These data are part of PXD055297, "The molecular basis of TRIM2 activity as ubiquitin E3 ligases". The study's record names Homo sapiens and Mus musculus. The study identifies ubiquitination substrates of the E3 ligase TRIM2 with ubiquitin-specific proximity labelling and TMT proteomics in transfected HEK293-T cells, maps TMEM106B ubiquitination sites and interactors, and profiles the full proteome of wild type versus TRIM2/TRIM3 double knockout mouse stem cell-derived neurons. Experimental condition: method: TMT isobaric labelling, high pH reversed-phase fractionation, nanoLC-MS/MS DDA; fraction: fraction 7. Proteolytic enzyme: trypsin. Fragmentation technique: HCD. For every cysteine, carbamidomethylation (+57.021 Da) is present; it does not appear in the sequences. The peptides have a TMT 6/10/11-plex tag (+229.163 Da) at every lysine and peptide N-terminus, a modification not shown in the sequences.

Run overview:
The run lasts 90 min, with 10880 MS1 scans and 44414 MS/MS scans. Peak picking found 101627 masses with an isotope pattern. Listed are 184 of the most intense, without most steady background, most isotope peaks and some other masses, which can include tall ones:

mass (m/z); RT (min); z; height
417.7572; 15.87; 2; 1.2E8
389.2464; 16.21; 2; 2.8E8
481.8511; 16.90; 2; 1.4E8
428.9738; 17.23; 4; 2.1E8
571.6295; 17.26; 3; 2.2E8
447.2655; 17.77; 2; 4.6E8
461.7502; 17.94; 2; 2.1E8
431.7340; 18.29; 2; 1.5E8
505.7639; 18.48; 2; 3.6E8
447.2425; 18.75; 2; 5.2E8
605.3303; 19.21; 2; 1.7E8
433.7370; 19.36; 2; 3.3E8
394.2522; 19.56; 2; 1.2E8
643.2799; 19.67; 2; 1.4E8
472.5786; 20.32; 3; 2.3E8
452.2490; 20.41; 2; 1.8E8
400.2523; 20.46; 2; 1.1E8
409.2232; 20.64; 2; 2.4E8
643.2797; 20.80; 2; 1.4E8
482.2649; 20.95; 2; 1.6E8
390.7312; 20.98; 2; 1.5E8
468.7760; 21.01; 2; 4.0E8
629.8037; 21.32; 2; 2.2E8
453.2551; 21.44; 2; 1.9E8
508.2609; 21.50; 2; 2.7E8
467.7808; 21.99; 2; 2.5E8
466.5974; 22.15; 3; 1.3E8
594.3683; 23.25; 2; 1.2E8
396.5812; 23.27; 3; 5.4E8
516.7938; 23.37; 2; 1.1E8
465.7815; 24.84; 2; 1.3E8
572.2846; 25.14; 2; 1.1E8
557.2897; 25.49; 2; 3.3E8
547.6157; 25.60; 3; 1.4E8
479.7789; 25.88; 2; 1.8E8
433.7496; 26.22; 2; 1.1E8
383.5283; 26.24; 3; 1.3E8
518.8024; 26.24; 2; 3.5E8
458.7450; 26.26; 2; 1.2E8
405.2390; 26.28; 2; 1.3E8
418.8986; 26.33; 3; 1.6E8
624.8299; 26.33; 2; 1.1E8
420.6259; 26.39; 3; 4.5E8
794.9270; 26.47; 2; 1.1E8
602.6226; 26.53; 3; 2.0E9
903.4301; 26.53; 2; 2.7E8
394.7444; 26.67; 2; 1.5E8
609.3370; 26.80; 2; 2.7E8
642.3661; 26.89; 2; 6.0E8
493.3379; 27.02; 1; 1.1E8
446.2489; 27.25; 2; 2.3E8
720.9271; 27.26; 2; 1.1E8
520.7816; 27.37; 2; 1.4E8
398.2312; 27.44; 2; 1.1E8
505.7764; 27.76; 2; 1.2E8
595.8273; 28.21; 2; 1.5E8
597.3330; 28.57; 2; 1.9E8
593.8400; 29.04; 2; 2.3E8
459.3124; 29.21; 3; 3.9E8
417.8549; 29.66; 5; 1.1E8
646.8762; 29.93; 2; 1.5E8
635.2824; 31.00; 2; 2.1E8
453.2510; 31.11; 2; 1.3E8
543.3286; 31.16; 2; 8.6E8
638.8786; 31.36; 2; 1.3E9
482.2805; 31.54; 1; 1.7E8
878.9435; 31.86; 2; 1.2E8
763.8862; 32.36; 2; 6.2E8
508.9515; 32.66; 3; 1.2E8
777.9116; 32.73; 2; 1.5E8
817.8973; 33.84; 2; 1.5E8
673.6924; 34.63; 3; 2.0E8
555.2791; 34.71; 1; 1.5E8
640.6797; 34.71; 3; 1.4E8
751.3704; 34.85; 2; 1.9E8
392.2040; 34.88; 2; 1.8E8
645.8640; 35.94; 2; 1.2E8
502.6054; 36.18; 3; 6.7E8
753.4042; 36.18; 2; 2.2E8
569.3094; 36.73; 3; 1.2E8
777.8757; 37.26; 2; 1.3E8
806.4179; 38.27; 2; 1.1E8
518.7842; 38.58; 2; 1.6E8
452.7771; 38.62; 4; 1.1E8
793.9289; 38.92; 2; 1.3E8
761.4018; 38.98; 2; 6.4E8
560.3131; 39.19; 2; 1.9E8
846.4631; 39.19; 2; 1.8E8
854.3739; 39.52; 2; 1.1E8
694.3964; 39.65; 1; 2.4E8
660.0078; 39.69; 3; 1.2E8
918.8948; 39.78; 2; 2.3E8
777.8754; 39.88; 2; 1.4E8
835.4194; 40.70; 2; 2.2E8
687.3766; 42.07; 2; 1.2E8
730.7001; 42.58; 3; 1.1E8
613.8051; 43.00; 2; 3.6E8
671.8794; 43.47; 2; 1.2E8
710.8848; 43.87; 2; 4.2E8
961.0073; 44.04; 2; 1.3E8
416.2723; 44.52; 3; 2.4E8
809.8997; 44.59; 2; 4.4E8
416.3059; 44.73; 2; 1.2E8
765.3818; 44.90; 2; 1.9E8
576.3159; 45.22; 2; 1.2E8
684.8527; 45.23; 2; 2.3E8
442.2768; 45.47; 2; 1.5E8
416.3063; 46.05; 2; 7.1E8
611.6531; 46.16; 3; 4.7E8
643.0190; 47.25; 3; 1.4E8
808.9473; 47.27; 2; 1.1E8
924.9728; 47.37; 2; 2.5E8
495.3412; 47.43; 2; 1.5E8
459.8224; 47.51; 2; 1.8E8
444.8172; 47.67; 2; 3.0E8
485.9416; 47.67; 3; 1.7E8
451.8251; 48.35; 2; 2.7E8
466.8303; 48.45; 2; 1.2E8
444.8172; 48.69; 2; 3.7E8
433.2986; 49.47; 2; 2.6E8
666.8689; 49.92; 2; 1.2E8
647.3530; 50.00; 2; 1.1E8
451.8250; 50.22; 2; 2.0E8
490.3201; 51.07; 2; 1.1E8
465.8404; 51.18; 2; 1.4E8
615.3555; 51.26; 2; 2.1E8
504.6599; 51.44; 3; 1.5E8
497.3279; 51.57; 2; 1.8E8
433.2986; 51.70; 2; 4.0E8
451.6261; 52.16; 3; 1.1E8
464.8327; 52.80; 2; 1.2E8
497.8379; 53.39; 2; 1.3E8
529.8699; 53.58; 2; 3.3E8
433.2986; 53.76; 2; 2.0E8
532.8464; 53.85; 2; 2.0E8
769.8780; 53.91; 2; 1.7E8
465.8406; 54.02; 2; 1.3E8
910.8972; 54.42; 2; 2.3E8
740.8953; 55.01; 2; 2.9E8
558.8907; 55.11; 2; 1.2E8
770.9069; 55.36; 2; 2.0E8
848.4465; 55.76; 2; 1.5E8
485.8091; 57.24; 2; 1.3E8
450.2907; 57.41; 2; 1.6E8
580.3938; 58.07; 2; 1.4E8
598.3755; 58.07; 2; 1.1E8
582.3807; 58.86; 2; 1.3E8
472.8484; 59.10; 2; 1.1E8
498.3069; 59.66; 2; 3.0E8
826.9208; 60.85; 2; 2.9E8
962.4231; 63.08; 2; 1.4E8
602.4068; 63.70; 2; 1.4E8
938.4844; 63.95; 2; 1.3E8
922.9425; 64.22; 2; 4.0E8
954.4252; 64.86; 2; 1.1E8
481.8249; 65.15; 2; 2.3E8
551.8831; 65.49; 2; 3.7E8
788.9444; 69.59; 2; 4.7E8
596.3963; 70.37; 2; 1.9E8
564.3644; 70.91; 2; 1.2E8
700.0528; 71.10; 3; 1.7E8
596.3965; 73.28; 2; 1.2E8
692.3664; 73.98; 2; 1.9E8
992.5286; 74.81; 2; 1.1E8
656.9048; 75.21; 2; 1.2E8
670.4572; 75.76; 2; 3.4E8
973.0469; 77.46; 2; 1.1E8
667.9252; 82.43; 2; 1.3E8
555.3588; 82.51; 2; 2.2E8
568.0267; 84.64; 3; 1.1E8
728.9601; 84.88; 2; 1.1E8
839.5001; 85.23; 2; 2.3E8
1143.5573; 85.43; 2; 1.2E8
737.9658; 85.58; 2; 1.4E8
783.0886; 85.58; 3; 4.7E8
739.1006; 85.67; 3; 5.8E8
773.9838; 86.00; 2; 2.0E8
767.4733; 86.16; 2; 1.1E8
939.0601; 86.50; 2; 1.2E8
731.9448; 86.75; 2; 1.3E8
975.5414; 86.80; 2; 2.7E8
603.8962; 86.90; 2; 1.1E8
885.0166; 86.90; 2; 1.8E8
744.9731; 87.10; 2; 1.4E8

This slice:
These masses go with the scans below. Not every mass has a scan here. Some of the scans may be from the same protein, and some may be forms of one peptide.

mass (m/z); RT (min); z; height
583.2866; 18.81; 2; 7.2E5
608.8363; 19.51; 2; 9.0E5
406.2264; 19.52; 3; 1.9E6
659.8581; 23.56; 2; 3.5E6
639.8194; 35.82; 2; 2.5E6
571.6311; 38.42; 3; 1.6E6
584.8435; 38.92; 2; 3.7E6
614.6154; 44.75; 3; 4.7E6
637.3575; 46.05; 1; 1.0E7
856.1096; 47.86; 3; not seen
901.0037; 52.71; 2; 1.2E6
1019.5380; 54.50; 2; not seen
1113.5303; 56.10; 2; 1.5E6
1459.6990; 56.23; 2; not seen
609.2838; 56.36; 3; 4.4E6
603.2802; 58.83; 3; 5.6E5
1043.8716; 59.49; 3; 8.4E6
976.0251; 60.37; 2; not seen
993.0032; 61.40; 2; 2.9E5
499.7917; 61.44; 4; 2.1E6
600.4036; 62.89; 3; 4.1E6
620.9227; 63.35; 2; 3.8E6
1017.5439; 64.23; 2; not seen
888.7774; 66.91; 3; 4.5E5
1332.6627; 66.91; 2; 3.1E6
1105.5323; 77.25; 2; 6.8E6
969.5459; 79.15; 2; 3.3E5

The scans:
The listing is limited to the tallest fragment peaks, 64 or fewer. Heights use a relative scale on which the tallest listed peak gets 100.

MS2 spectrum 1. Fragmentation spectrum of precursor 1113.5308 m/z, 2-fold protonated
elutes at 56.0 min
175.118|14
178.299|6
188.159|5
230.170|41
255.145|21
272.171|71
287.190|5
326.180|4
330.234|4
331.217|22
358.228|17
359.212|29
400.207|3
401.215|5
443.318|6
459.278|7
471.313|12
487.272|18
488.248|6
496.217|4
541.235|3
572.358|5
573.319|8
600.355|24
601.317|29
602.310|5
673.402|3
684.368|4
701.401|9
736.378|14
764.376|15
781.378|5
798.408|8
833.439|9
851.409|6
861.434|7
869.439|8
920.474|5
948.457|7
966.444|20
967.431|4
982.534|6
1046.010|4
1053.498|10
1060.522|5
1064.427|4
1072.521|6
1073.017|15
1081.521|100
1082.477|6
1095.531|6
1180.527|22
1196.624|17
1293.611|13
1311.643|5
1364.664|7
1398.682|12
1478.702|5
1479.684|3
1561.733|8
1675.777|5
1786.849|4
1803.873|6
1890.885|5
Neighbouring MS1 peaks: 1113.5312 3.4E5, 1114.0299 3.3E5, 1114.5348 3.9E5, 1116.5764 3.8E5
Putative peptide: EQNYSDDVLANM[Oxidation]ISEPR
Probability correct: 0.99
Other contenders: none
Protein: Amyloid-beta precursor protein (App, P12023)
Fragment ions:
y1: 175.118
y2: 272.171
y3: 401.215
y4: 488.248
b1: 359.212
b2: 487.272
b3: 601.317
b4: 764.376
b5: 851.409
b6: 966.444
b8: 1180.527
b9: 1293.611
b10: 1364.664
b11: 1478.702
y2-NH3: 255.145
y6-CH4SO: 684.368
y7-CH4SO: 798.408
y9-CH4SO: 982.534
y11-CH4SO: 1196.624
y13-CH4SO: 1398.682
b7-NH3: 1064.427
b12-CH4SO: 1561.733
b15-CH4SO: 1890.885
a1: 331.217
a2: 459.278
a3: 573.319
a4: 736.378
tag ion: 230.170

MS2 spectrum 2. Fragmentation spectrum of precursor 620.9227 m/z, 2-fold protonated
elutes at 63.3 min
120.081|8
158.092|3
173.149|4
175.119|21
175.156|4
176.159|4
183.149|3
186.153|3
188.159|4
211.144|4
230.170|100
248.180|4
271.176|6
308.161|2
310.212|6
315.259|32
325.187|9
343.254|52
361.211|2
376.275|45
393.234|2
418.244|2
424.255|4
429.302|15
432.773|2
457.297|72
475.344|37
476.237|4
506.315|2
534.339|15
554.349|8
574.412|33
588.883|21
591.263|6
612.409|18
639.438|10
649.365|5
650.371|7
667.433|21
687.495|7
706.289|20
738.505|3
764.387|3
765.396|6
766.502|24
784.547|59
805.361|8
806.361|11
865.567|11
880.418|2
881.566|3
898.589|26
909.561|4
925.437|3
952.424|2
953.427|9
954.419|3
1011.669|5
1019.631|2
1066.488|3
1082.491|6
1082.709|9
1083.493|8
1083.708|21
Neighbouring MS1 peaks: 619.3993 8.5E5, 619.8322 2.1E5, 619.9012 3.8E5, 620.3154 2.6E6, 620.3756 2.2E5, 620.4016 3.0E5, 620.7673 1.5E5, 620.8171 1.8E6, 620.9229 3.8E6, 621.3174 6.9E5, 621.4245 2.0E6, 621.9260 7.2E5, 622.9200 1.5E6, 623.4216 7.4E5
Putative peptide: LNPIVVK
Probability correct: 0.99
Other contenders: none
Protein: Symplekin (Sympk, Q80X82)
Fragment ions:
y1: 376.275
y2: 475.344
y3: 574.412
y4: 687.495
y5: 784.547
y6: 898.589
b1: 343.254
b2: 457.297
b3: 554.349
b4: 667.433
b5: 766.502
b6: 865.567
y6-NH3: 881.566
a1: 315.259
a2: 429.302
a4: 639.438
a5: 738.505
prec-NH3 2+: 612.409
internal-PI-CO: 183.149
internal-PI: 211.144
internal-PIV: 310.212
internal-NPI: 325.187
internal-NPIV: 424.255
tag ion: 230.170

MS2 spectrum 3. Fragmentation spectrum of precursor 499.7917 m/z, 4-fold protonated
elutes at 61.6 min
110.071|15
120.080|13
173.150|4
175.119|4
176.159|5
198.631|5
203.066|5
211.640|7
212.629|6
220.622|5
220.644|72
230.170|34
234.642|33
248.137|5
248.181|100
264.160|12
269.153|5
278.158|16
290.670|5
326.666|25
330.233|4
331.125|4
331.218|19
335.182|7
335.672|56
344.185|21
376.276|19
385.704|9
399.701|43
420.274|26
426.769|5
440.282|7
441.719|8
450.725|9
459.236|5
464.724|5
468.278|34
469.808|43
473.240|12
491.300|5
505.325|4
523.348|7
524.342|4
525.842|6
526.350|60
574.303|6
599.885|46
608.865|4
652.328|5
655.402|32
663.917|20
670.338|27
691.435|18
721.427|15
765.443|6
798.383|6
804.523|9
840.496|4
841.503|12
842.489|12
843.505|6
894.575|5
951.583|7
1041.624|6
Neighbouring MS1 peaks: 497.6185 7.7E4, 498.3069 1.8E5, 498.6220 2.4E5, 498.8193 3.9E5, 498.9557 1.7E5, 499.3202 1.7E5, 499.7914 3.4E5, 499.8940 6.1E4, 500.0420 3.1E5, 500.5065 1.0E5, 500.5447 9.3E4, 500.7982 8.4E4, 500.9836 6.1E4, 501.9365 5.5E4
Putative peptide: HTSDKAFFDLK
Probability correct: 0.35
Other contenders: something else, 0.65
Protein: Myotubularin-related protein 13 (SBF2, Q86WG5, Homo sapiens), if the peptide is right
Fragment ions:
y1: 376.276
y7 2+: 663.917
y8 2+: 721.427
b2: 468.278
b2 2+: 234.642
b3 2+: 278.158
b4: 670.338
b4 2+: 335.672
y7-NH3 2+: 655.402
b3-H2O 2+: 269.153
b4-H2O: 652.328
b4-H2O 2+: 326.666
a2: 440.282
immonium H: 110.071
immonium F: 120.080
tag ion: 230.170

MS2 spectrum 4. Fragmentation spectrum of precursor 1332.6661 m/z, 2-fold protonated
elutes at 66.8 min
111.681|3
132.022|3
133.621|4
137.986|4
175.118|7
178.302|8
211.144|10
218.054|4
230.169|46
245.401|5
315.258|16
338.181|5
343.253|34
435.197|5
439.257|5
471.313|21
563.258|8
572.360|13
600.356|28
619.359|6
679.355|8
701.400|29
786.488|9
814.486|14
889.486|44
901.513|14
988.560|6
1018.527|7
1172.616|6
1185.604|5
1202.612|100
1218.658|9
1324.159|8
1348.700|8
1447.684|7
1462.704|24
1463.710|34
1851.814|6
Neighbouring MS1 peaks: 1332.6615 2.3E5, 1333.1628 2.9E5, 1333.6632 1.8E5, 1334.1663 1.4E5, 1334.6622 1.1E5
Putative peptide: LQETLSSTEEDPSEPLVQNYR
Probability correct: 0.99
Other contenders: none
Protein: Carbonic anhydrase 14 (Ca14, Q9WVT6)
Fragment ions:
y1: 175.118
y2: 338.181
y5: 679.355
y7: 889.486
y8: 1018.527
y10: 1202.612
b1: 343.253
b2: 471.313
b3: 600.356
b4: 701.400
b5: 814.486
b6: 901.513
b11: 1462.704
y3-NH3: 435.197
y4-NH3: 563.258
a1: 315.258
a3: 572.360
a5: 786.488
internal-PL: 211.144
tag ion: 230.169
b11 iso1: 1463.710

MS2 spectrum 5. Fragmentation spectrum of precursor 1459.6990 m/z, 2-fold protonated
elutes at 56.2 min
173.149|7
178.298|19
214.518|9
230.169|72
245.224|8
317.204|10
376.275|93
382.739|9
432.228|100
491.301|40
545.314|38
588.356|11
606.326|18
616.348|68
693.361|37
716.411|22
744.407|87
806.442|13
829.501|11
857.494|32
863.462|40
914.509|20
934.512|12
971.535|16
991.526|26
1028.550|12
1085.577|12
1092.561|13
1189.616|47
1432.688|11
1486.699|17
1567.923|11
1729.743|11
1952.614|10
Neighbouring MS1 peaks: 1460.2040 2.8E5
Putative peptide: SDLAQLGGGGGGGDDNEPTGAGISDDK
Probability correct: 0.99
Other contenders: none
Protein: Deoxynucleotidyltransferase terminal-interacting protein 2 (Dnttip2, Q8R2M2)
Fragment ions:
y1: 376.275
y2: 491.301
y3: 606.326
y4: 693.361
y5: 806.442
y6: 863.462
y7: 934.512
y8: 991.526
y9: 1092.561
y10: 1189.616
y12: 1432.688
b1: 317.204
b2: 432.228
b3: 545.314
b4: 616.348
b5: 744.407
b6: 857.494
b7: 914.509
b8: 971.535
b9: 1028.550
b10: 1085.577
b15: 1486.699
a4: 588.356
a5: 716.411
a6: 829.501
tag ion: 230.169

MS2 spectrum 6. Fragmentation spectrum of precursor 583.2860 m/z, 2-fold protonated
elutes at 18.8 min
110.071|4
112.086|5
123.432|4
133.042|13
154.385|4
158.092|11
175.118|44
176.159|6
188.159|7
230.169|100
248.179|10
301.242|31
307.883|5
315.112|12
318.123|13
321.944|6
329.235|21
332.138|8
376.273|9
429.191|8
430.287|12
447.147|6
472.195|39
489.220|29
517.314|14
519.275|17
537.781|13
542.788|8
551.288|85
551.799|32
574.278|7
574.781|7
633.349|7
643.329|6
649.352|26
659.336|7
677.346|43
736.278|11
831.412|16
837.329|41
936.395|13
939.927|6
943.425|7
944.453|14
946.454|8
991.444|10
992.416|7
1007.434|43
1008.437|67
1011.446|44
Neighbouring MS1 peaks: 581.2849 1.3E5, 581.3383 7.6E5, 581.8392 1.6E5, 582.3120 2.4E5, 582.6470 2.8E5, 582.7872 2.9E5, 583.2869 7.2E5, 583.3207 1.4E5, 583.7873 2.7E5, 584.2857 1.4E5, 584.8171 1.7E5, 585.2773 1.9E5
Putative peptide: VTSCPGCR
Probability correct: 0.99
Other contenders: none
Protein: GATOR2 complex protein MIOS (Mios, Q8VE19)
Fragment ions:
y1: 175.118
y4: 489.220
y6: 736.278
y7: 837.329
b1: 329.235
b2: 430.287
b3: 517.314
b4: 677.346
b6: 831.412
b7: 991.444
y1-NH3: 158.092
y2-NH3: 318.123
y4-NH3: 472.195
b4-H2O: 659.336
a1: 301.242
a4: 649.352
prec-H2O 2+: 574.278
internal-CPG: 315.112
immonium R-NH3: 112.086
immonium C(cam): 133.042
tag ion: 230.169
prec-H2O 2+ iso1: 574.781

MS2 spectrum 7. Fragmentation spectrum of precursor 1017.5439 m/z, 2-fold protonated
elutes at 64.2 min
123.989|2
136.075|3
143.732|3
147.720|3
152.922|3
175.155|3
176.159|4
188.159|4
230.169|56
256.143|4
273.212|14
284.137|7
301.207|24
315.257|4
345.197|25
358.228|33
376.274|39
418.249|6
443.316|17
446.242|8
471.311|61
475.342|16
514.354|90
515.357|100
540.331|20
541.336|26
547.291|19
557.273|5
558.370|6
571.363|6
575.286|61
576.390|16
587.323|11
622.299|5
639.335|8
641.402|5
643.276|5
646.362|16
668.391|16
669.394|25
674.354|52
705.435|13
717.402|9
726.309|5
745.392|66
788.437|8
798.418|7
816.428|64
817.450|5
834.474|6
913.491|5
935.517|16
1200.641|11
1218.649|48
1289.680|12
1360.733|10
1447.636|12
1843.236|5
Putative peptide: DTEVAAPWTEETVK
Probability correct: 0.99
Other contenders: none
Protein: Symplekin (Sympk, Q80X82)
Fragment ions:
y1: 376.274
y2: 475.342
y3: 576.390
y4: 705.435
y5: 834.474
y6: 935.517
y8: 1218.649
y9: 1289.680
y10: 1360.733
b1: 345.197
b2: 446.242
b3: 575.286
b4: 674.354
b5: 745.392
b6: 816.428
b7: 913.491
y5-NH3: 817.450
y8-H2O: 1200.641
b3-H2O: 557.273
b6-H2O: 798.418
a2: 418.249
a3: 547.291
a4: 646.362
a6: 788.437
internal-PW-CO: 256.143
internal-PW: 284.137
tag ion: 230.169

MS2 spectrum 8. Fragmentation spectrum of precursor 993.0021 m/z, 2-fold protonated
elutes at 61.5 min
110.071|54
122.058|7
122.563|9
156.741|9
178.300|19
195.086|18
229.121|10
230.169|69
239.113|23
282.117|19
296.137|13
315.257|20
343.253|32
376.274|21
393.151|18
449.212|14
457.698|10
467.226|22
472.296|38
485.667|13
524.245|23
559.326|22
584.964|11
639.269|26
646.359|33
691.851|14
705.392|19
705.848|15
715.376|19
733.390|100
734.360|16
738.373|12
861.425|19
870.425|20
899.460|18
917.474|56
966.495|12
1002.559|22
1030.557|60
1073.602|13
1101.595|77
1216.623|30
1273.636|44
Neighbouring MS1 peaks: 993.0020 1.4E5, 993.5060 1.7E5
Putative peptide: no peptide assigned

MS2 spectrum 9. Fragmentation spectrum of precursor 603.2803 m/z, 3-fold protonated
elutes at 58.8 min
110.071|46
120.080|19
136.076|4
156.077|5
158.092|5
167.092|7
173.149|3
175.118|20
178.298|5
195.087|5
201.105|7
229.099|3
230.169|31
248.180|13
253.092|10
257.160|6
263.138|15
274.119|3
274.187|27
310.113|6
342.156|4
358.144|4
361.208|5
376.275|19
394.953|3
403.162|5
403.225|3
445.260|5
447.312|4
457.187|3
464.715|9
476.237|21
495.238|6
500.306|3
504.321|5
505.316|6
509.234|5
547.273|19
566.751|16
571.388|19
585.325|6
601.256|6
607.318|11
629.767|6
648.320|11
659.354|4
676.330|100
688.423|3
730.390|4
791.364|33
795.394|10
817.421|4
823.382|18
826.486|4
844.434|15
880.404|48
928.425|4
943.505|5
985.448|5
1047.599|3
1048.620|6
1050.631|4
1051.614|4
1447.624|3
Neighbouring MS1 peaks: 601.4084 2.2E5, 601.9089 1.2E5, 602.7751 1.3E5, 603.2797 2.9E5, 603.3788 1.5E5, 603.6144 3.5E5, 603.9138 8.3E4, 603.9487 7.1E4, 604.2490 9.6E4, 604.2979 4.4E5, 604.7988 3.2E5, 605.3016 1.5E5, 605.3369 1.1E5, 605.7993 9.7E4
Putative peptide: MDAEFGHDS[Dehydrated]GFEVR
Probability correct: 0.90
Other contenders: none
Protein: Amyloid-beta precursor protein (App, P12023)
Fragment ions:
y1: 175.118
y2: 274.187
y3: 403.225
y5: 607.318
y7: 791.364
y8: 928.425
y8 2+: 464.715
y9: 985.448
y13: 1447.624
b1: 361.208
b2: 476.237
b3: 547.273
b5: 823.382
b6: 880.404
b7 2+: 509.234
b8 2+: 566.751
b9 2+: 601.256
b10 2+: 629.767
y1-NH3: 158.092
y2-NH3: 257.160
internal-GH-CO: 167.092
internal-GH: 195.087
internal-HD: 253.092
internal-S[Dehydrated]GF: 274.119
internal-GHD: 310.113
internal-FGH: 342.156
internal-S[Dehydrated]GFE: 403.162
immonium H: 110.071
immonium F: 120.080
tag ion: 230.169

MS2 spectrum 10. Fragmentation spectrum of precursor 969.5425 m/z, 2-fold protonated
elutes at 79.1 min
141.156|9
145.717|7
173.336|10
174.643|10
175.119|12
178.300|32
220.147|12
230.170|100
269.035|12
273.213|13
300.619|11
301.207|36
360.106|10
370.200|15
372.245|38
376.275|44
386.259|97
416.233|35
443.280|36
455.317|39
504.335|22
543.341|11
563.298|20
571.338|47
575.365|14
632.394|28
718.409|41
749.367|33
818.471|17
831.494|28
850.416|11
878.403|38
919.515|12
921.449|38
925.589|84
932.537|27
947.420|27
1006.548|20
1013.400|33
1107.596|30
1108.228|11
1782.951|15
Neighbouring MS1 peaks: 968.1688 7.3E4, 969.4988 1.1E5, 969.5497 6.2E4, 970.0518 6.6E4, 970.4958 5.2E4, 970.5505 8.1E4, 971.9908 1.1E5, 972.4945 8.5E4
Putative peptide: AAAQFLTSTWGAQK
Probability correct: 0.99
Other contenders: none
Protein: U3 small nucleolar RNA-associated protein NOL7 (Nol7, Q9D7Z3)
Fragment ions:
y1: 376.275
y2: 504.335
y3: 575.365
y4: 632.394
y5: 818.471
y6: 919.515
y7: 1006.548
y8: 1107.596
b1: 301.207
b2: 372.245
b3: 443.280
b4: 571.338
b5: 718.409
b6: 831.494
b7: 932.537
a1: 273.213
a4: 543.341
tag ion: 230.170

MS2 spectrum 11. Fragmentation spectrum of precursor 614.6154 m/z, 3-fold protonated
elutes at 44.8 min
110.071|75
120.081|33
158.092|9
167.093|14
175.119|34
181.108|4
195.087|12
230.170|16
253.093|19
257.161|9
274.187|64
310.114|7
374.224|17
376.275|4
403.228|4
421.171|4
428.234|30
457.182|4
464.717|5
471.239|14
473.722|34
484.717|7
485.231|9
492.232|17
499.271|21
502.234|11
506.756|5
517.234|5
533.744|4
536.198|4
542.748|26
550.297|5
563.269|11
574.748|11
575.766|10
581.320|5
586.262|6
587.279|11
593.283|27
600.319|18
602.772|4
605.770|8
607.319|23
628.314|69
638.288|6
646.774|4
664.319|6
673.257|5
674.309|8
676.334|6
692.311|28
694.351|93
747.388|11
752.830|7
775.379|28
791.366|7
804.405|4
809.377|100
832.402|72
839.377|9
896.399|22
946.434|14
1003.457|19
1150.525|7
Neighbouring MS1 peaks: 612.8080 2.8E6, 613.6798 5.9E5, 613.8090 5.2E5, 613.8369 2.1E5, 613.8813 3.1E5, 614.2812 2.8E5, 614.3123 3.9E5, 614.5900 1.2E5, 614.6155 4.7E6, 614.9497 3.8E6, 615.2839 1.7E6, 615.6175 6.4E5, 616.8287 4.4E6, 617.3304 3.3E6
Relative to scan 9, the neutral mass is about 34.01 Da heavier. Shared peaks include that scan's y1, y2, y3 and y5. Shifted by that mass, divided by the ion's charge: that scan's b10 2+ to 646.774.
Putative peptide: M[Oxidation]DAEFGHDSGFEVR
Probability correct: 0.99
Other contenders: none
Protein: Amyloid-beta precursor protein (App, P12023)
Fragment ions:
y1: 175.119
y2: 274.187
y3: 403.228
y4: 550.297
y5: 607.319
y6: 694.351
y7: 809.377
y8: 946.434
y8 2+: 473.722
y9: 1003.457
y9 2+: 502.234
y10: 1150.525
y10 2+: 575.766
b2: 492.232
b3: 563.269
b4: 692.311
b5: 839.377
b6: 896.399
b7 2+: 517.234
b8 2+: 574.748
b10 2+: 646.774
y1-NH3: 158.092
y2-NH3: 257.161
y6-H2O: 676.334
y7-H2O: 791.366
y8-H2O 2+: 464.717
b2-CH4SO: 428.234
b3-CH4SO: 499.271
b4-CH4SO: 628.314
b5-CH4SO: 775.379
b6-CH4SO: 832.402
a4: 664.319
prec-CH4SO 3+: 593.283
internal-GH-CO: 167.093
internal-GH: 195.087
internal-HD: 253.093
internal-GHD: 310.114
internal-SGFE: 421.171
internal-FGHD: 457.182
immonium H: 110.071
immonium F: 120.081
tag ion: 230.170

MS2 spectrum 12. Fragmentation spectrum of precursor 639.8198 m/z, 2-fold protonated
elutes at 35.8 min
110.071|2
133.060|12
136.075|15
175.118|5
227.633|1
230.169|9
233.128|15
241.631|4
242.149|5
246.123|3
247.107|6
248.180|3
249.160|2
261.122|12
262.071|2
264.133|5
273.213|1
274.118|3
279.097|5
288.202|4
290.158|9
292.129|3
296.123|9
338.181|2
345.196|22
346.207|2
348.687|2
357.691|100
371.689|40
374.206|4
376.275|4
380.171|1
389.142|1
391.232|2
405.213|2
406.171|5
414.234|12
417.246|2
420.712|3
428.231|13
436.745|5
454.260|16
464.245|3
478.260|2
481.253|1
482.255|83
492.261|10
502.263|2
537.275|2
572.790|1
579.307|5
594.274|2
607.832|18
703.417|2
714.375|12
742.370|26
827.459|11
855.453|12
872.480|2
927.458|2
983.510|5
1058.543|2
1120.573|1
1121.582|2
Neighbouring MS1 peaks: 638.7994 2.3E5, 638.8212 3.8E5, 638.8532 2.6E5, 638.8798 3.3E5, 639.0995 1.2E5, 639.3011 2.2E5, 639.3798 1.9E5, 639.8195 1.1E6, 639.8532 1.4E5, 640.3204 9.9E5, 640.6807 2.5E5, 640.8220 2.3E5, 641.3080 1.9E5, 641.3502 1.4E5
Putative peptide: DHPYIQYN
Probability correct: 0.99
Other contenders: none
Protein: Symplekin (Sympk, Q80X82)
Fragment ions:
y1: 133.060
y2: 296.123
b1: 345.196
b2: 482.255
b3: 579.307
b4: 742.370
b4 2+: 371.689
b5: 855.453
b5 2+: 428.231
b6: 983.510
b6 2+: 492.261
y2-NH3: 279.097
y3-H2O: 406.171
b2-H2O: 464.245
a2: 454.260
a4: 714.375
a5: 827.459
internal-PY-CO: 233.128
internal-IQ: 242.149
internal-PY: 261.122
internal-QY-CO: 264.133
internal-QY: 292.129
internal-PYI: 374.206
internal-YIQ: 405.213
internal-PYIQ: 502.263
immonium H: 110.071
immonium Y: 136.075
tag ion: 230.169

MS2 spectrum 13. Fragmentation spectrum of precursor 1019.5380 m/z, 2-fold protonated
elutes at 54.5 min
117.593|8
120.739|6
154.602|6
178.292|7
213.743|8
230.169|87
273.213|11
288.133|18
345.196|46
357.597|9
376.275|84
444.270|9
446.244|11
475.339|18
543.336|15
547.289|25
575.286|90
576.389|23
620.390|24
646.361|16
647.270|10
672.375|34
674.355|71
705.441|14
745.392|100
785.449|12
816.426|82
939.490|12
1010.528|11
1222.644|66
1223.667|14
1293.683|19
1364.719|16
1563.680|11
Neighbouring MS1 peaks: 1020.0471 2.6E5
Against scan 7, the neutral mass is about 3.99 Da heavier. Recurring here: that scan's b2, b3, b4, b5, b6, y1, y2 and y3. Moved by the same mass: that scan's y8 to 1222.644, y9 to 1293.683, y10 to 1364.719.
Putative peptide: DTEVAAPW[Trp->Kynurenin]TEETVK
Probability correct: 0.85
Other contenders: something else, 0.15
Protein: Symplekin (Sympk, Q80X82)
Fragment ions:
y1: 376.275
y2: 475.339
y3: 576.389
y8: 1222.644
y9: 1293.683
y10: 1364.719
b1: 345.196
b2: 446.244
b3: 575.286
b4: 674.355
b5: 745.392
b6: 816.426
a3: 547.289
a4: 646.361
prec-H2O 2+: 1010.528
internal-PW[Trp->Kynurenin]: 288.133
internal-PW[Trp->Kynurenin]TEE: 647.270
tag ion: 230.169

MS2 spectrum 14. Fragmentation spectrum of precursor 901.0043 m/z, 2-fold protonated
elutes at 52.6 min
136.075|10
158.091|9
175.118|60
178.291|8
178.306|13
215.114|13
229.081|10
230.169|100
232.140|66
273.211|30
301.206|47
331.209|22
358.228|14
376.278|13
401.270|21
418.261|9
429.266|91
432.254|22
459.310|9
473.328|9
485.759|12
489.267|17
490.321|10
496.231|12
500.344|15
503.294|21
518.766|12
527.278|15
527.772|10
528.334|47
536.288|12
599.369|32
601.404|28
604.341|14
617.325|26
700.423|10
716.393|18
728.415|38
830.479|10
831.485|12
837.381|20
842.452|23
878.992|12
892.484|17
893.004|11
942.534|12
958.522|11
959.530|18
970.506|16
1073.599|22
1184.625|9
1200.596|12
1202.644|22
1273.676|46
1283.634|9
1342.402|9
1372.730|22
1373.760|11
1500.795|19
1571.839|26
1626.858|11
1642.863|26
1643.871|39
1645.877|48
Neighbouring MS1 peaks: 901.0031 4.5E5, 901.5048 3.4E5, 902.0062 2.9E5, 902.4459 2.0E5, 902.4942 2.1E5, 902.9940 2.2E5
Putative peptide: AQVAENQTETLIVR
Probability correct: 0.99
Other contenders: none
Protein: Friend virus susceptibility 1 (Q3UT63)
Fragment ions:
y1: 175.118
y5: 601.404
y7: 831.485
y9: 1073.599
y10: 1202.644
y11: 1273.676
y12: 1372.730
y13: 1500.795
b1: 301.206
b2: 429.266
b3: 528.334
b4: 599.369
b5: 728.415
b6: 842.452
b7: 970.506
b9: 1200.596
b13: 1626.858
y1-NH3: 158.091
y8-NH3: 942.534
y10-H2O: 1184.625
b10-H2O: 1283.634
a1: 273.211
a2: 401.270
a3: 500.344
prec-NH3 2+: 892.484
tag ion: 230.169

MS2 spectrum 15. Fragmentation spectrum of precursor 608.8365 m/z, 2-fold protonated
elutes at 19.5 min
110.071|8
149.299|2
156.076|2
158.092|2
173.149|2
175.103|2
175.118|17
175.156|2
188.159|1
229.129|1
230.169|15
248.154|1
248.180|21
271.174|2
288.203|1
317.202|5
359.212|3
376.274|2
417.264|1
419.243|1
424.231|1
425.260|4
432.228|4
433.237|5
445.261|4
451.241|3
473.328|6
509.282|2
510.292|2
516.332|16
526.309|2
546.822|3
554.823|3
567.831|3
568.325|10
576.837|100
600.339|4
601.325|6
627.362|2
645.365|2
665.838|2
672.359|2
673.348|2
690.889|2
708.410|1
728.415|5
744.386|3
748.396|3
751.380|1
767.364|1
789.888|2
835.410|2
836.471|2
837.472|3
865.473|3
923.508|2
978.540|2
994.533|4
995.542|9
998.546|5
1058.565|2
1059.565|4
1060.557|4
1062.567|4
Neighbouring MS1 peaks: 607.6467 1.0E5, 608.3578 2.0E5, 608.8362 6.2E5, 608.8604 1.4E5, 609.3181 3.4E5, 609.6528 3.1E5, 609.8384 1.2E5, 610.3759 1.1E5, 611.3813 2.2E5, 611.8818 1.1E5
Putative peptide: SQVM[Oxidation]THLR
Probability correct: 0.99
Other contenders: none
Protein: Amyloid-beta precursor protein (App, P12023)
Fragment ions:
y1: 175.118
y2: 288.203
y3: 425.260
y4: 526.309
y5: 673.348
b1: 317.202
b2: 445.261
y1-NH3: 158.092
y2-NH3: 271.174
y4-NH3: 509.282
y6-CH4SO: 708.410
y7-CH4SO: 836.471
b4-CH4SO: 627.362
b5-CH4SO: 728.415
b6-CH4SO: 865.473
a2: 417.264
a3: 516.332
prec-CH4SO 2+: 576.837
immonium H: 110.071
tag ion: 230.169

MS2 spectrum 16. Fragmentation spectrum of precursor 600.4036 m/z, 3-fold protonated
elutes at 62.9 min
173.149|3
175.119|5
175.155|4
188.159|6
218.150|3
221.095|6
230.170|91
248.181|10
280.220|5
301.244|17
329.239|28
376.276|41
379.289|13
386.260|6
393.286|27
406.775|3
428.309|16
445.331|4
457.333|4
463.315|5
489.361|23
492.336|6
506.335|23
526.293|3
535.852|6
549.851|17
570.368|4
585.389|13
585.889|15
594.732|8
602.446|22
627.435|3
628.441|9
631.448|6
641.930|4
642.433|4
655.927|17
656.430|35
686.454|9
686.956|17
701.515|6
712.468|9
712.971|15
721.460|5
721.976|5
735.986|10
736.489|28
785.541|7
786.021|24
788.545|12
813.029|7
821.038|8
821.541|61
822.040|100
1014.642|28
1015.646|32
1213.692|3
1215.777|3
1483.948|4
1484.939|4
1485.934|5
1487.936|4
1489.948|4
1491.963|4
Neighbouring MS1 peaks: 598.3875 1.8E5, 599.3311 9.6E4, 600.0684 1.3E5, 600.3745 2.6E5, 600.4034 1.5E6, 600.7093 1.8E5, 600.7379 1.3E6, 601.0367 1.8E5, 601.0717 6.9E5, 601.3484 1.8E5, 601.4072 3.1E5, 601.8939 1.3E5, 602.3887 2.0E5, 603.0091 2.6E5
Putative peptide: VVKPESVLIK
Probability correct: 0.99
Other contenders: none
Protein: Symplekin (Sympk, Q80X82)
Fragment ions:
y1: 376.276
y2: 489.361
y3: 602.446
y4: 701.515
y5: 788.545
y7: 1014.642
y8 2+: 686.454
y9 2+: 735.986
b1: 329.239
b2: 428.309
b3 2+: 393.286
b5 2+: 506.335
b6 2+: 549.851
b8 2+: 655.927
b9 2+: 712.468
y5-NH3 2+: 386.260
a1: 301.244
prec-NH3 3+: 594.732
tag ion: 230.170
y7 iso1: 1015.646

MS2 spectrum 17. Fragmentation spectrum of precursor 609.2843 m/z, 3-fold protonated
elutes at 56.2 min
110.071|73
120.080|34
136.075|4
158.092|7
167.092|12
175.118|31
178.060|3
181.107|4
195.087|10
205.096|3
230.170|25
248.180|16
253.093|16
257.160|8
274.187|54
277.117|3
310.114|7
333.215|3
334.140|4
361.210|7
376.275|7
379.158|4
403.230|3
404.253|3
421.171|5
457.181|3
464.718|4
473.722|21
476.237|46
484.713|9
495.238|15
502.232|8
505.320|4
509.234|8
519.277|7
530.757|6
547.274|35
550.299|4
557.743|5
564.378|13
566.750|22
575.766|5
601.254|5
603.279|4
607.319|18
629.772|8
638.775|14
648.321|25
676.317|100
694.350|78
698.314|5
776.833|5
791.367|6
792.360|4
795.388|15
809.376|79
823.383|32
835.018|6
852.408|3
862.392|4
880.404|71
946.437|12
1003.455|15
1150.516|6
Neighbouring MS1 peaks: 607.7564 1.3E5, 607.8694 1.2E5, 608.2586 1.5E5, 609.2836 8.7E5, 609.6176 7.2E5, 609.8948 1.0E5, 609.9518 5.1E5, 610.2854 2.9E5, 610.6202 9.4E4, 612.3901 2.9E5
Relative to scan 11, the neutral mass is about 15.99 Da lighter. Recurring here: that scan's y6, y7, y8, y8 2+, y9, y9 2+, y10 and y10 2+. Shifted by that mass: scan 11's b2 to 476.237, b3 to 547.274, b4 to 676.317, b5 to 823.383, b6 to 880.404.
Putative peptide: MDAEFGHDSGFEVR
Probability correct: 0.99
Other contenders: none
Protein: Amyloid-beta precursor protein (App, P12023)
Fragment ions:
y1: 175.118
y2: 274.187
y3: 403.230
y4: 550.299
y5: 607.319
y6: 694.350
y7: 809.376
y8: 946.437
y8 2+: 473.722
y9: 1003.455
y9 2+: 502.232
y10: 1150.516
y10 2+: 575.766
b1: 361.210
b2: 476.237
b3: 547.274
b4: 676.317
b5: 823.383
b6: 880.404
b7 2+: 509.234
b8 2+: 566.750
b10 2+: 638.775
b12 2+: 776.833
y1-NH3: 158.092
y2-NH3: 257.160
y7-H2O: 791.367
y8-H2O 2+: 464.718
b6-H2O: 862.392
b8-H2O 2+: 557.743
b9-H2O 2+: 601.254
b10-H2O 2+: 629.772
a1: 333.215
a3: 519.277
a4: 648.321
a5: 795.388
a6: 852.408
prec-H2O 3+: 603.279
internal-GH-CO: 167.092
internal-GH: 195.087
internal-FG: 205.096
internal-HD: 253.093
internal-EF: 277.117
internal-GHD: 310.114
internal-EFG: 334.140
internal-SGFE: 421.171
internal-FGHD: 457.181
immonium H: 110.071
immonium F: 120.080
tag ion: 230.170

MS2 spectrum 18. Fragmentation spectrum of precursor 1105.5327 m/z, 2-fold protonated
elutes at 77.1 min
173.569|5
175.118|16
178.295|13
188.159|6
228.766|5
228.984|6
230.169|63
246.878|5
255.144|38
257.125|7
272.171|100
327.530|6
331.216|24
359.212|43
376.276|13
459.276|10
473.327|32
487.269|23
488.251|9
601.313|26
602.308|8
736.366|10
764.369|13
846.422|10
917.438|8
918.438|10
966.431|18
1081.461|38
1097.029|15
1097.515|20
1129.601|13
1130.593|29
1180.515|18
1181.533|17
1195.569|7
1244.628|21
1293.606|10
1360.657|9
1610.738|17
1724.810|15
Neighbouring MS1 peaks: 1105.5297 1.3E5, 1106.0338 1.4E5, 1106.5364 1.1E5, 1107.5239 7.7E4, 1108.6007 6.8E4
Compared with scan 1, this peptide measures about 16.00 Da lighter. Shared peaks include that scan's b3, b4, b6, b8, b9, y1, y2 and y4.
Putative peptide: EQNYSDDVLANMISEPR
Probability correct: 0.99
Other contenders: none
Protein: Amyloid-beta precursor protein (App, P12023)
Fragment ions:
y1: 175.118
y2: 272.171
y4: 488.251
y7: 846.422
y8: 917.438
y10: 1129.601
y11: 1244.628
b1: 359.212
b2: 487.269
b3: 601.313
b4: 764.369
b6: 966.431
b7: 1081.461
b8: 1180.515
b9: 1293.606
y2-NH3: 255.144
a1: 331.216
a2: 459.276
prec-NH3 2+: 1097.029
tag ion: 230.169

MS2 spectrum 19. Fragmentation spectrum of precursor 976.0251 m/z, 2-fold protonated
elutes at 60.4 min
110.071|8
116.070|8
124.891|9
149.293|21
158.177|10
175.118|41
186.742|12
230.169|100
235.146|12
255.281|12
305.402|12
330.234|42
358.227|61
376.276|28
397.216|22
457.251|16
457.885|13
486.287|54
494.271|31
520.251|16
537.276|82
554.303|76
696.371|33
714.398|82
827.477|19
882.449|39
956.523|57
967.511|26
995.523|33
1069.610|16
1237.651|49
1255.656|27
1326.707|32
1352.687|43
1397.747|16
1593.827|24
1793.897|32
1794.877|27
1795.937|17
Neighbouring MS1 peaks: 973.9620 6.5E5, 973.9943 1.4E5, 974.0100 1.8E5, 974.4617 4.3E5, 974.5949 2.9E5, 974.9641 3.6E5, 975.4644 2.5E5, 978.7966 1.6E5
Putative peptide: QQLDLEIGEAAPPGQR
Probability correct: 0.99
Other contenders: none
Protein: Protocadherin gamma-C4 (PCDHGC4, Q9Y5F7, Homo sapiens)
Fragment ions:
y1: 175.118
y4: 457.251
y5: 554.303
y7: 696.371
y9: 882.449
y10: 995.523
y12: 1237.651
y13: 1352.687
y15: 1593.827
b1: 358.227
b2: 486.287
b4: 714.398
b5: 827.477
b6: 956.523
b7: 1069.610
b9: 1255.656
b10: 1326.707
b11: 1397.747
y5-NH3: 537.276
a1: 330.234
prec-NH3 2+: 967.511
tag ion: 230.169

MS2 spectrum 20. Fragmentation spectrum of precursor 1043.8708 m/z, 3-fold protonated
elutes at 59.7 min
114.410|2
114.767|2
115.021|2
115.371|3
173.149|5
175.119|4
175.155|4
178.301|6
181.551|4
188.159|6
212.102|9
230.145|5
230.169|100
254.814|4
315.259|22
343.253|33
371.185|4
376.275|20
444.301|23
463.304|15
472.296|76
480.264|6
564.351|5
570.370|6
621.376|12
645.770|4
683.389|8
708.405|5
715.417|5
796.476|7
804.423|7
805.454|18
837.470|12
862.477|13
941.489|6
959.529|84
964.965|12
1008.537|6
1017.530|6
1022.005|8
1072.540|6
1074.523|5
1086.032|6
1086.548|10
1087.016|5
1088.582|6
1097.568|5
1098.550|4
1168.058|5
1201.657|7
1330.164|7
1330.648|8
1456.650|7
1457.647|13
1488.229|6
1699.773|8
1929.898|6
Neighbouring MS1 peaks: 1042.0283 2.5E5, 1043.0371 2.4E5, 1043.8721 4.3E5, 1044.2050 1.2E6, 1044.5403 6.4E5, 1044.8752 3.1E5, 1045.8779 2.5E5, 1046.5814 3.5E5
Putative peptide: LEPNLGEDDEDKDLEPGPSGTSK
Probability correct: 0.99
Other contenders: none
Protein: Symplekin (Sympk, Q80X82)
Fragment ions:
y1: 376.275
y2: 463.304
y3: 564.351
y4: 621.376
y5: 708.405
y6: 805.454
y7: 862.477
y8: 959.529
y8 2+: 480.264
y9: 1088.582
y10: 1201.657
y12 2+: 837.470
y16 2+: 1074.523
b1: 343.253
b2: 472.296
b4: 683.389
b5: 796.476
b8: 1097.568
b11: 1456.650
b13 2+: 964.965
b15 2+: 1086.032
a1: 315.259
a2: 444.301
internal-PN: 212.102
internal-KDLE: 715.417
tag ion: 230.169

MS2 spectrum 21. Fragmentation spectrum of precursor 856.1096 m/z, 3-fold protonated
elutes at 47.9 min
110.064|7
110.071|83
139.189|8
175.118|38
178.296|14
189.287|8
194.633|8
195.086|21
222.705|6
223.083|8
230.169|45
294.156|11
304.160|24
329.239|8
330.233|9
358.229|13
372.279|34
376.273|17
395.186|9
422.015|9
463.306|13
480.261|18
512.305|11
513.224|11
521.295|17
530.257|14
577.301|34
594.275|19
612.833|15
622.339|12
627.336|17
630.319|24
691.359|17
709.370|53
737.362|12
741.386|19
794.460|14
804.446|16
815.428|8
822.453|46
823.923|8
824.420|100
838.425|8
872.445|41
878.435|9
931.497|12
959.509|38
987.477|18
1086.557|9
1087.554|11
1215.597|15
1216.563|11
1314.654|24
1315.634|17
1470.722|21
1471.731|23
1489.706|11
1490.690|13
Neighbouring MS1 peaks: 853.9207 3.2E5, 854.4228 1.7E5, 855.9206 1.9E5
Putative peptide: QYTSIHHGVVEVDAAVTPEER
Probability correct: 0.99
Other contenders: none
Protein: Amyloid-beta precursor protein (App, P12023)
Fragment ions:
y1: 175.118
y2: 304.160
y4: 530.257
y8: 872.445
y9: 987.477
y10: 1086.557
y11: 1215.597
y12: 1314.654
y14: 1470.722
b1: 358.229
b2: 521.295
b3: 622.339
b4: 709.370
b5: 822.453
b6: 959.509
b6 2+: 480.261
b8 2+: 577.301
y4-NH3: 513.224
b4-H2O: 691.359
b5-H2O: 804.446
a1: 330.233
a5: 794.460
internal-HG: 195.086
internal-HGV: 294.156
immonium H: 110.071
tag ion: 230.169
y10 iso1: 1087.554
y14 iso1: 1471.731

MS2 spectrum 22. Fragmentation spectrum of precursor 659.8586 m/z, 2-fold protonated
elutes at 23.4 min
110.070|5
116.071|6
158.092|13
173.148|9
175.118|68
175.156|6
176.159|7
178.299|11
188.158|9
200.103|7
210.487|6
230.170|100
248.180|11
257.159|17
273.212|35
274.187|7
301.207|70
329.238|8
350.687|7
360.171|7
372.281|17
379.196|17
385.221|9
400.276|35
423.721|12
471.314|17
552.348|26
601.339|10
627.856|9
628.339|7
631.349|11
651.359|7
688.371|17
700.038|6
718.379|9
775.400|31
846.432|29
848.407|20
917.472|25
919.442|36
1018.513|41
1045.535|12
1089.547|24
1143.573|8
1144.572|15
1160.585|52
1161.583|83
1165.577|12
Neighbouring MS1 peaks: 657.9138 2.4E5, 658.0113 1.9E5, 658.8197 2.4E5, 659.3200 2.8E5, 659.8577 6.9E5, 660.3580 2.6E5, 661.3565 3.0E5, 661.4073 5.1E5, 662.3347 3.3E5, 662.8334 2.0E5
Putative peptide: AVACSGAAQVR
Probability correct: 0.99
Other contenders: none
Protein: Symplekin (Sympk, Q80X82)
Fragment ions:
y1: 175.118
y2: 274.187
y6: 601.339
y7: 688.371
y8: 848.407
y9: 919.442
y10: 1018.513
b1: 301.207
b2: 400.276
b3: 471.314
b4: 631.349
b5: 718.379
b6: 775.400
b7: 846.432
b8: 917.472
b9: 1045.535
y1-NH3: 158.092
y2-NH3: 257.159
y3-NH3: 385.221
a1: 273.212
a2: 372.281
internal-AQ: 200.103
tag ion: 230.170

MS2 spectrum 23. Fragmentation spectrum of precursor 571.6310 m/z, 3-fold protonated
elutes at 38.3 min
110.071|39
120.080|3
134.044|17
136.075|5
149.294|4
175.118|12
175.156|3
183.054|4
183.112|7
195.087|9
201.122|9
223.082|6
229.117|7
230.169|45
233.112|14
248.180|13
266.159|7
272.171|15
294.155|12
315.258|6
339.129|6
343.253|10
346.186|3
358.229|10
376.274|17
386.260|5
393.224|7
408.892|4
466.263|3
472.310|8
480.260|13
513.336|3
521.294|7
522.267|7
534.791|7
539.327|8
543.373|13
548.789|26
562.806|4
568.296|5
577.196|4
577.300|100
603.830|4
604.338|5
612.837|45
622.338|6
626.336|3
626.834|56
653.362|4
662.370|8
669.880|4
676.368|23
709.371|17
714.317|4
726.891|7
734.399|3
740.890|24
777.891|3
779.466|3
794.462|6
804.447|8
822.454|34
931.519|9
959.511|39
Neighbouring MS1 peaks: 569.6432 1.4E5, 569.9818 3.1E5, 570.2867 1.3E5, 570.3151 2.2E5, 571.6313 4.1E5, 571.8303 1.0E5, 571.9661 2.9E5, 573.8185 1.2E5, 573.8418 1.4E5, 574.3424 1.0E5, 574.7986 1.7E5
Relative to scan 21, the neutral mass is about 853.44 Da lighter. Shared peaks include that scan's b1, b2, b3, b4, b5, b6, b6 2+ and b8 2+. Shifted by that mass: that scan's y9 to 134.044 (y1 here).
Putative peptide: QYTSIHHGVVEVD
Probability correct: 0.99
Other contenders: none
Protein: Amyloid-beta precursor protein (App, P12023)
Fragment ions:
y1: 134.044
y2: 233.112
b1: 358.229
b2: 521.294
b3: 622.338
b4: 709.371
b5: 822.454
b6: 959.511
b6 2+: 480.260
b7 2+: 548.789
b8 2+: 577.300
b9 2+: 626.834
b10 2+: 676.368
b11 2+: 740.890
b5-H2O: 804.447
b8-H2O 2+: 568.296
a5: 794.462
a6: 931.519
internal-SI-H2O: 183.112
internal-HG: 195.087
internal-SI: 201.122
internal-VE: 229.117
internal-HGV: 294.155
internal-HGVV: 393.224
immonium H: 110.071
immonium Y: 136.075
tag ion: 230.169

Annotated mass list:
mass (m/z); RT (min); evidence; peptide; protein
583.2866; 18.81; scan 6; VTSCPGCR; Mios
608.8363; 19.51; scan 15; SQVM[Oxidation]THLR; App
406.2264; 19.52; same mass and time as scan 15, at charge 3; SQVM[Oxidation]THLR; App
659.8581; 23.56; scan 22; AVACSGAAQVR; Sympk
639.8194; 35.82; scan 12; DHPYIQYN; Sympk
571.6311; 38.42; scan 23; QYTSIHHGVVEVD; App
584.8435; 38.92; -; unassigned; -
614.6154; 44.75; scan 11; M[Oxidation]DAEFGHDSGFEVR; App
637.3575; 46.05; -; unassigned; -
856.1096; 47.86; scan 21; QYTSIHHGVVEVDAAVTPEER; App
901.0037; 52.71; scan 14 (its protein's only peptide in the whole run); AQVAENQTETLIVR; Friend virus susceptibility 1 (Q3UT63) (rests on one peptide)
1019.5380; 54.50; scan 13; DTEVAAPW[Trp->Kynurenin]TEETVK; Sympk
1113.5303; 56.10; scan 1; EQNYSDDVLANM[Oxidation]ISEPR; App
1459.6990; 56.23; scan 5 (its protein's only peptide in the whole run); SDLAQLGGGGGGGDDNEPTGAGISDDK; Dnttip2 (rests on one peptide)
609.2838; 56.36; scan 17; MDAEFGHDSGFEVR; App
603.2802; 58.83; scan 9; MDAEFGHDS[Dehydrated]GFEVR; App
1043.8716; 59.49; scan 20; LEPNLGEDDEDKDLEPGPSGTSK; Sympk
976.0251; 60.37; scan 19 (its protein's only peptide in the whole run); QQLDLEIGEAAPPGQR; PCDHGC4 (rests on one peptide)
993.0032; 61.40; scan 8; unassigned; -
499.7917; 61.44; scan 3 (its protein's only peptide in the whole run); HTSDKAFFDLK (only a guess); SBF2, if the peptide is right (rests on one peptide)
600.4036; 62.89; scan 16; VVKPESVLIK; Sympk
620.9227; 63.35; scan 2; LNPIVVK; Sympk
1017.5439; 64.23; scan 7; DTEVAAPWTEETVK; Sympk
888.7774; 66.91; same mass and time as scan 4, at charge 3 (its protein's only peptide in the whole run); LQETLSSTEEDPSEPLVQNYR; Ca14 (rests on one peptide)
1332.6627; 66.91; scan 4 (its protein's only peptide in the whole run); LQETLSSTEEDPSEPLVQNYR; Ca14 (rests on one peptide)
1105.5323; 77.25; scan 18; EQNYSDDVLANMISEPR; App
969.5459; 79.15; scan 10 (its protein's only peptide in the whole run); AAAQFLTSTWGAQK; Nol7 (rests on one peptide)

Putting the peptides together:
- Scans 1, 9, 11, 15, 17, 18, 21 and 23: 5 peptides of Amyloid-beta precursor protein (App, P12023). These scans cover residues 528-535, 569-585, 671-684 and 727-747 of its 770 residues.
- Scans 2, 7, 12, 13, 16, 20 and 22: 6 peptides of Symplekin (Sympk, Q80X82). These scans cover residues 219-226, 362-384, 481-490, 575-585, 775-788 and 913-919 of its 1288 residues.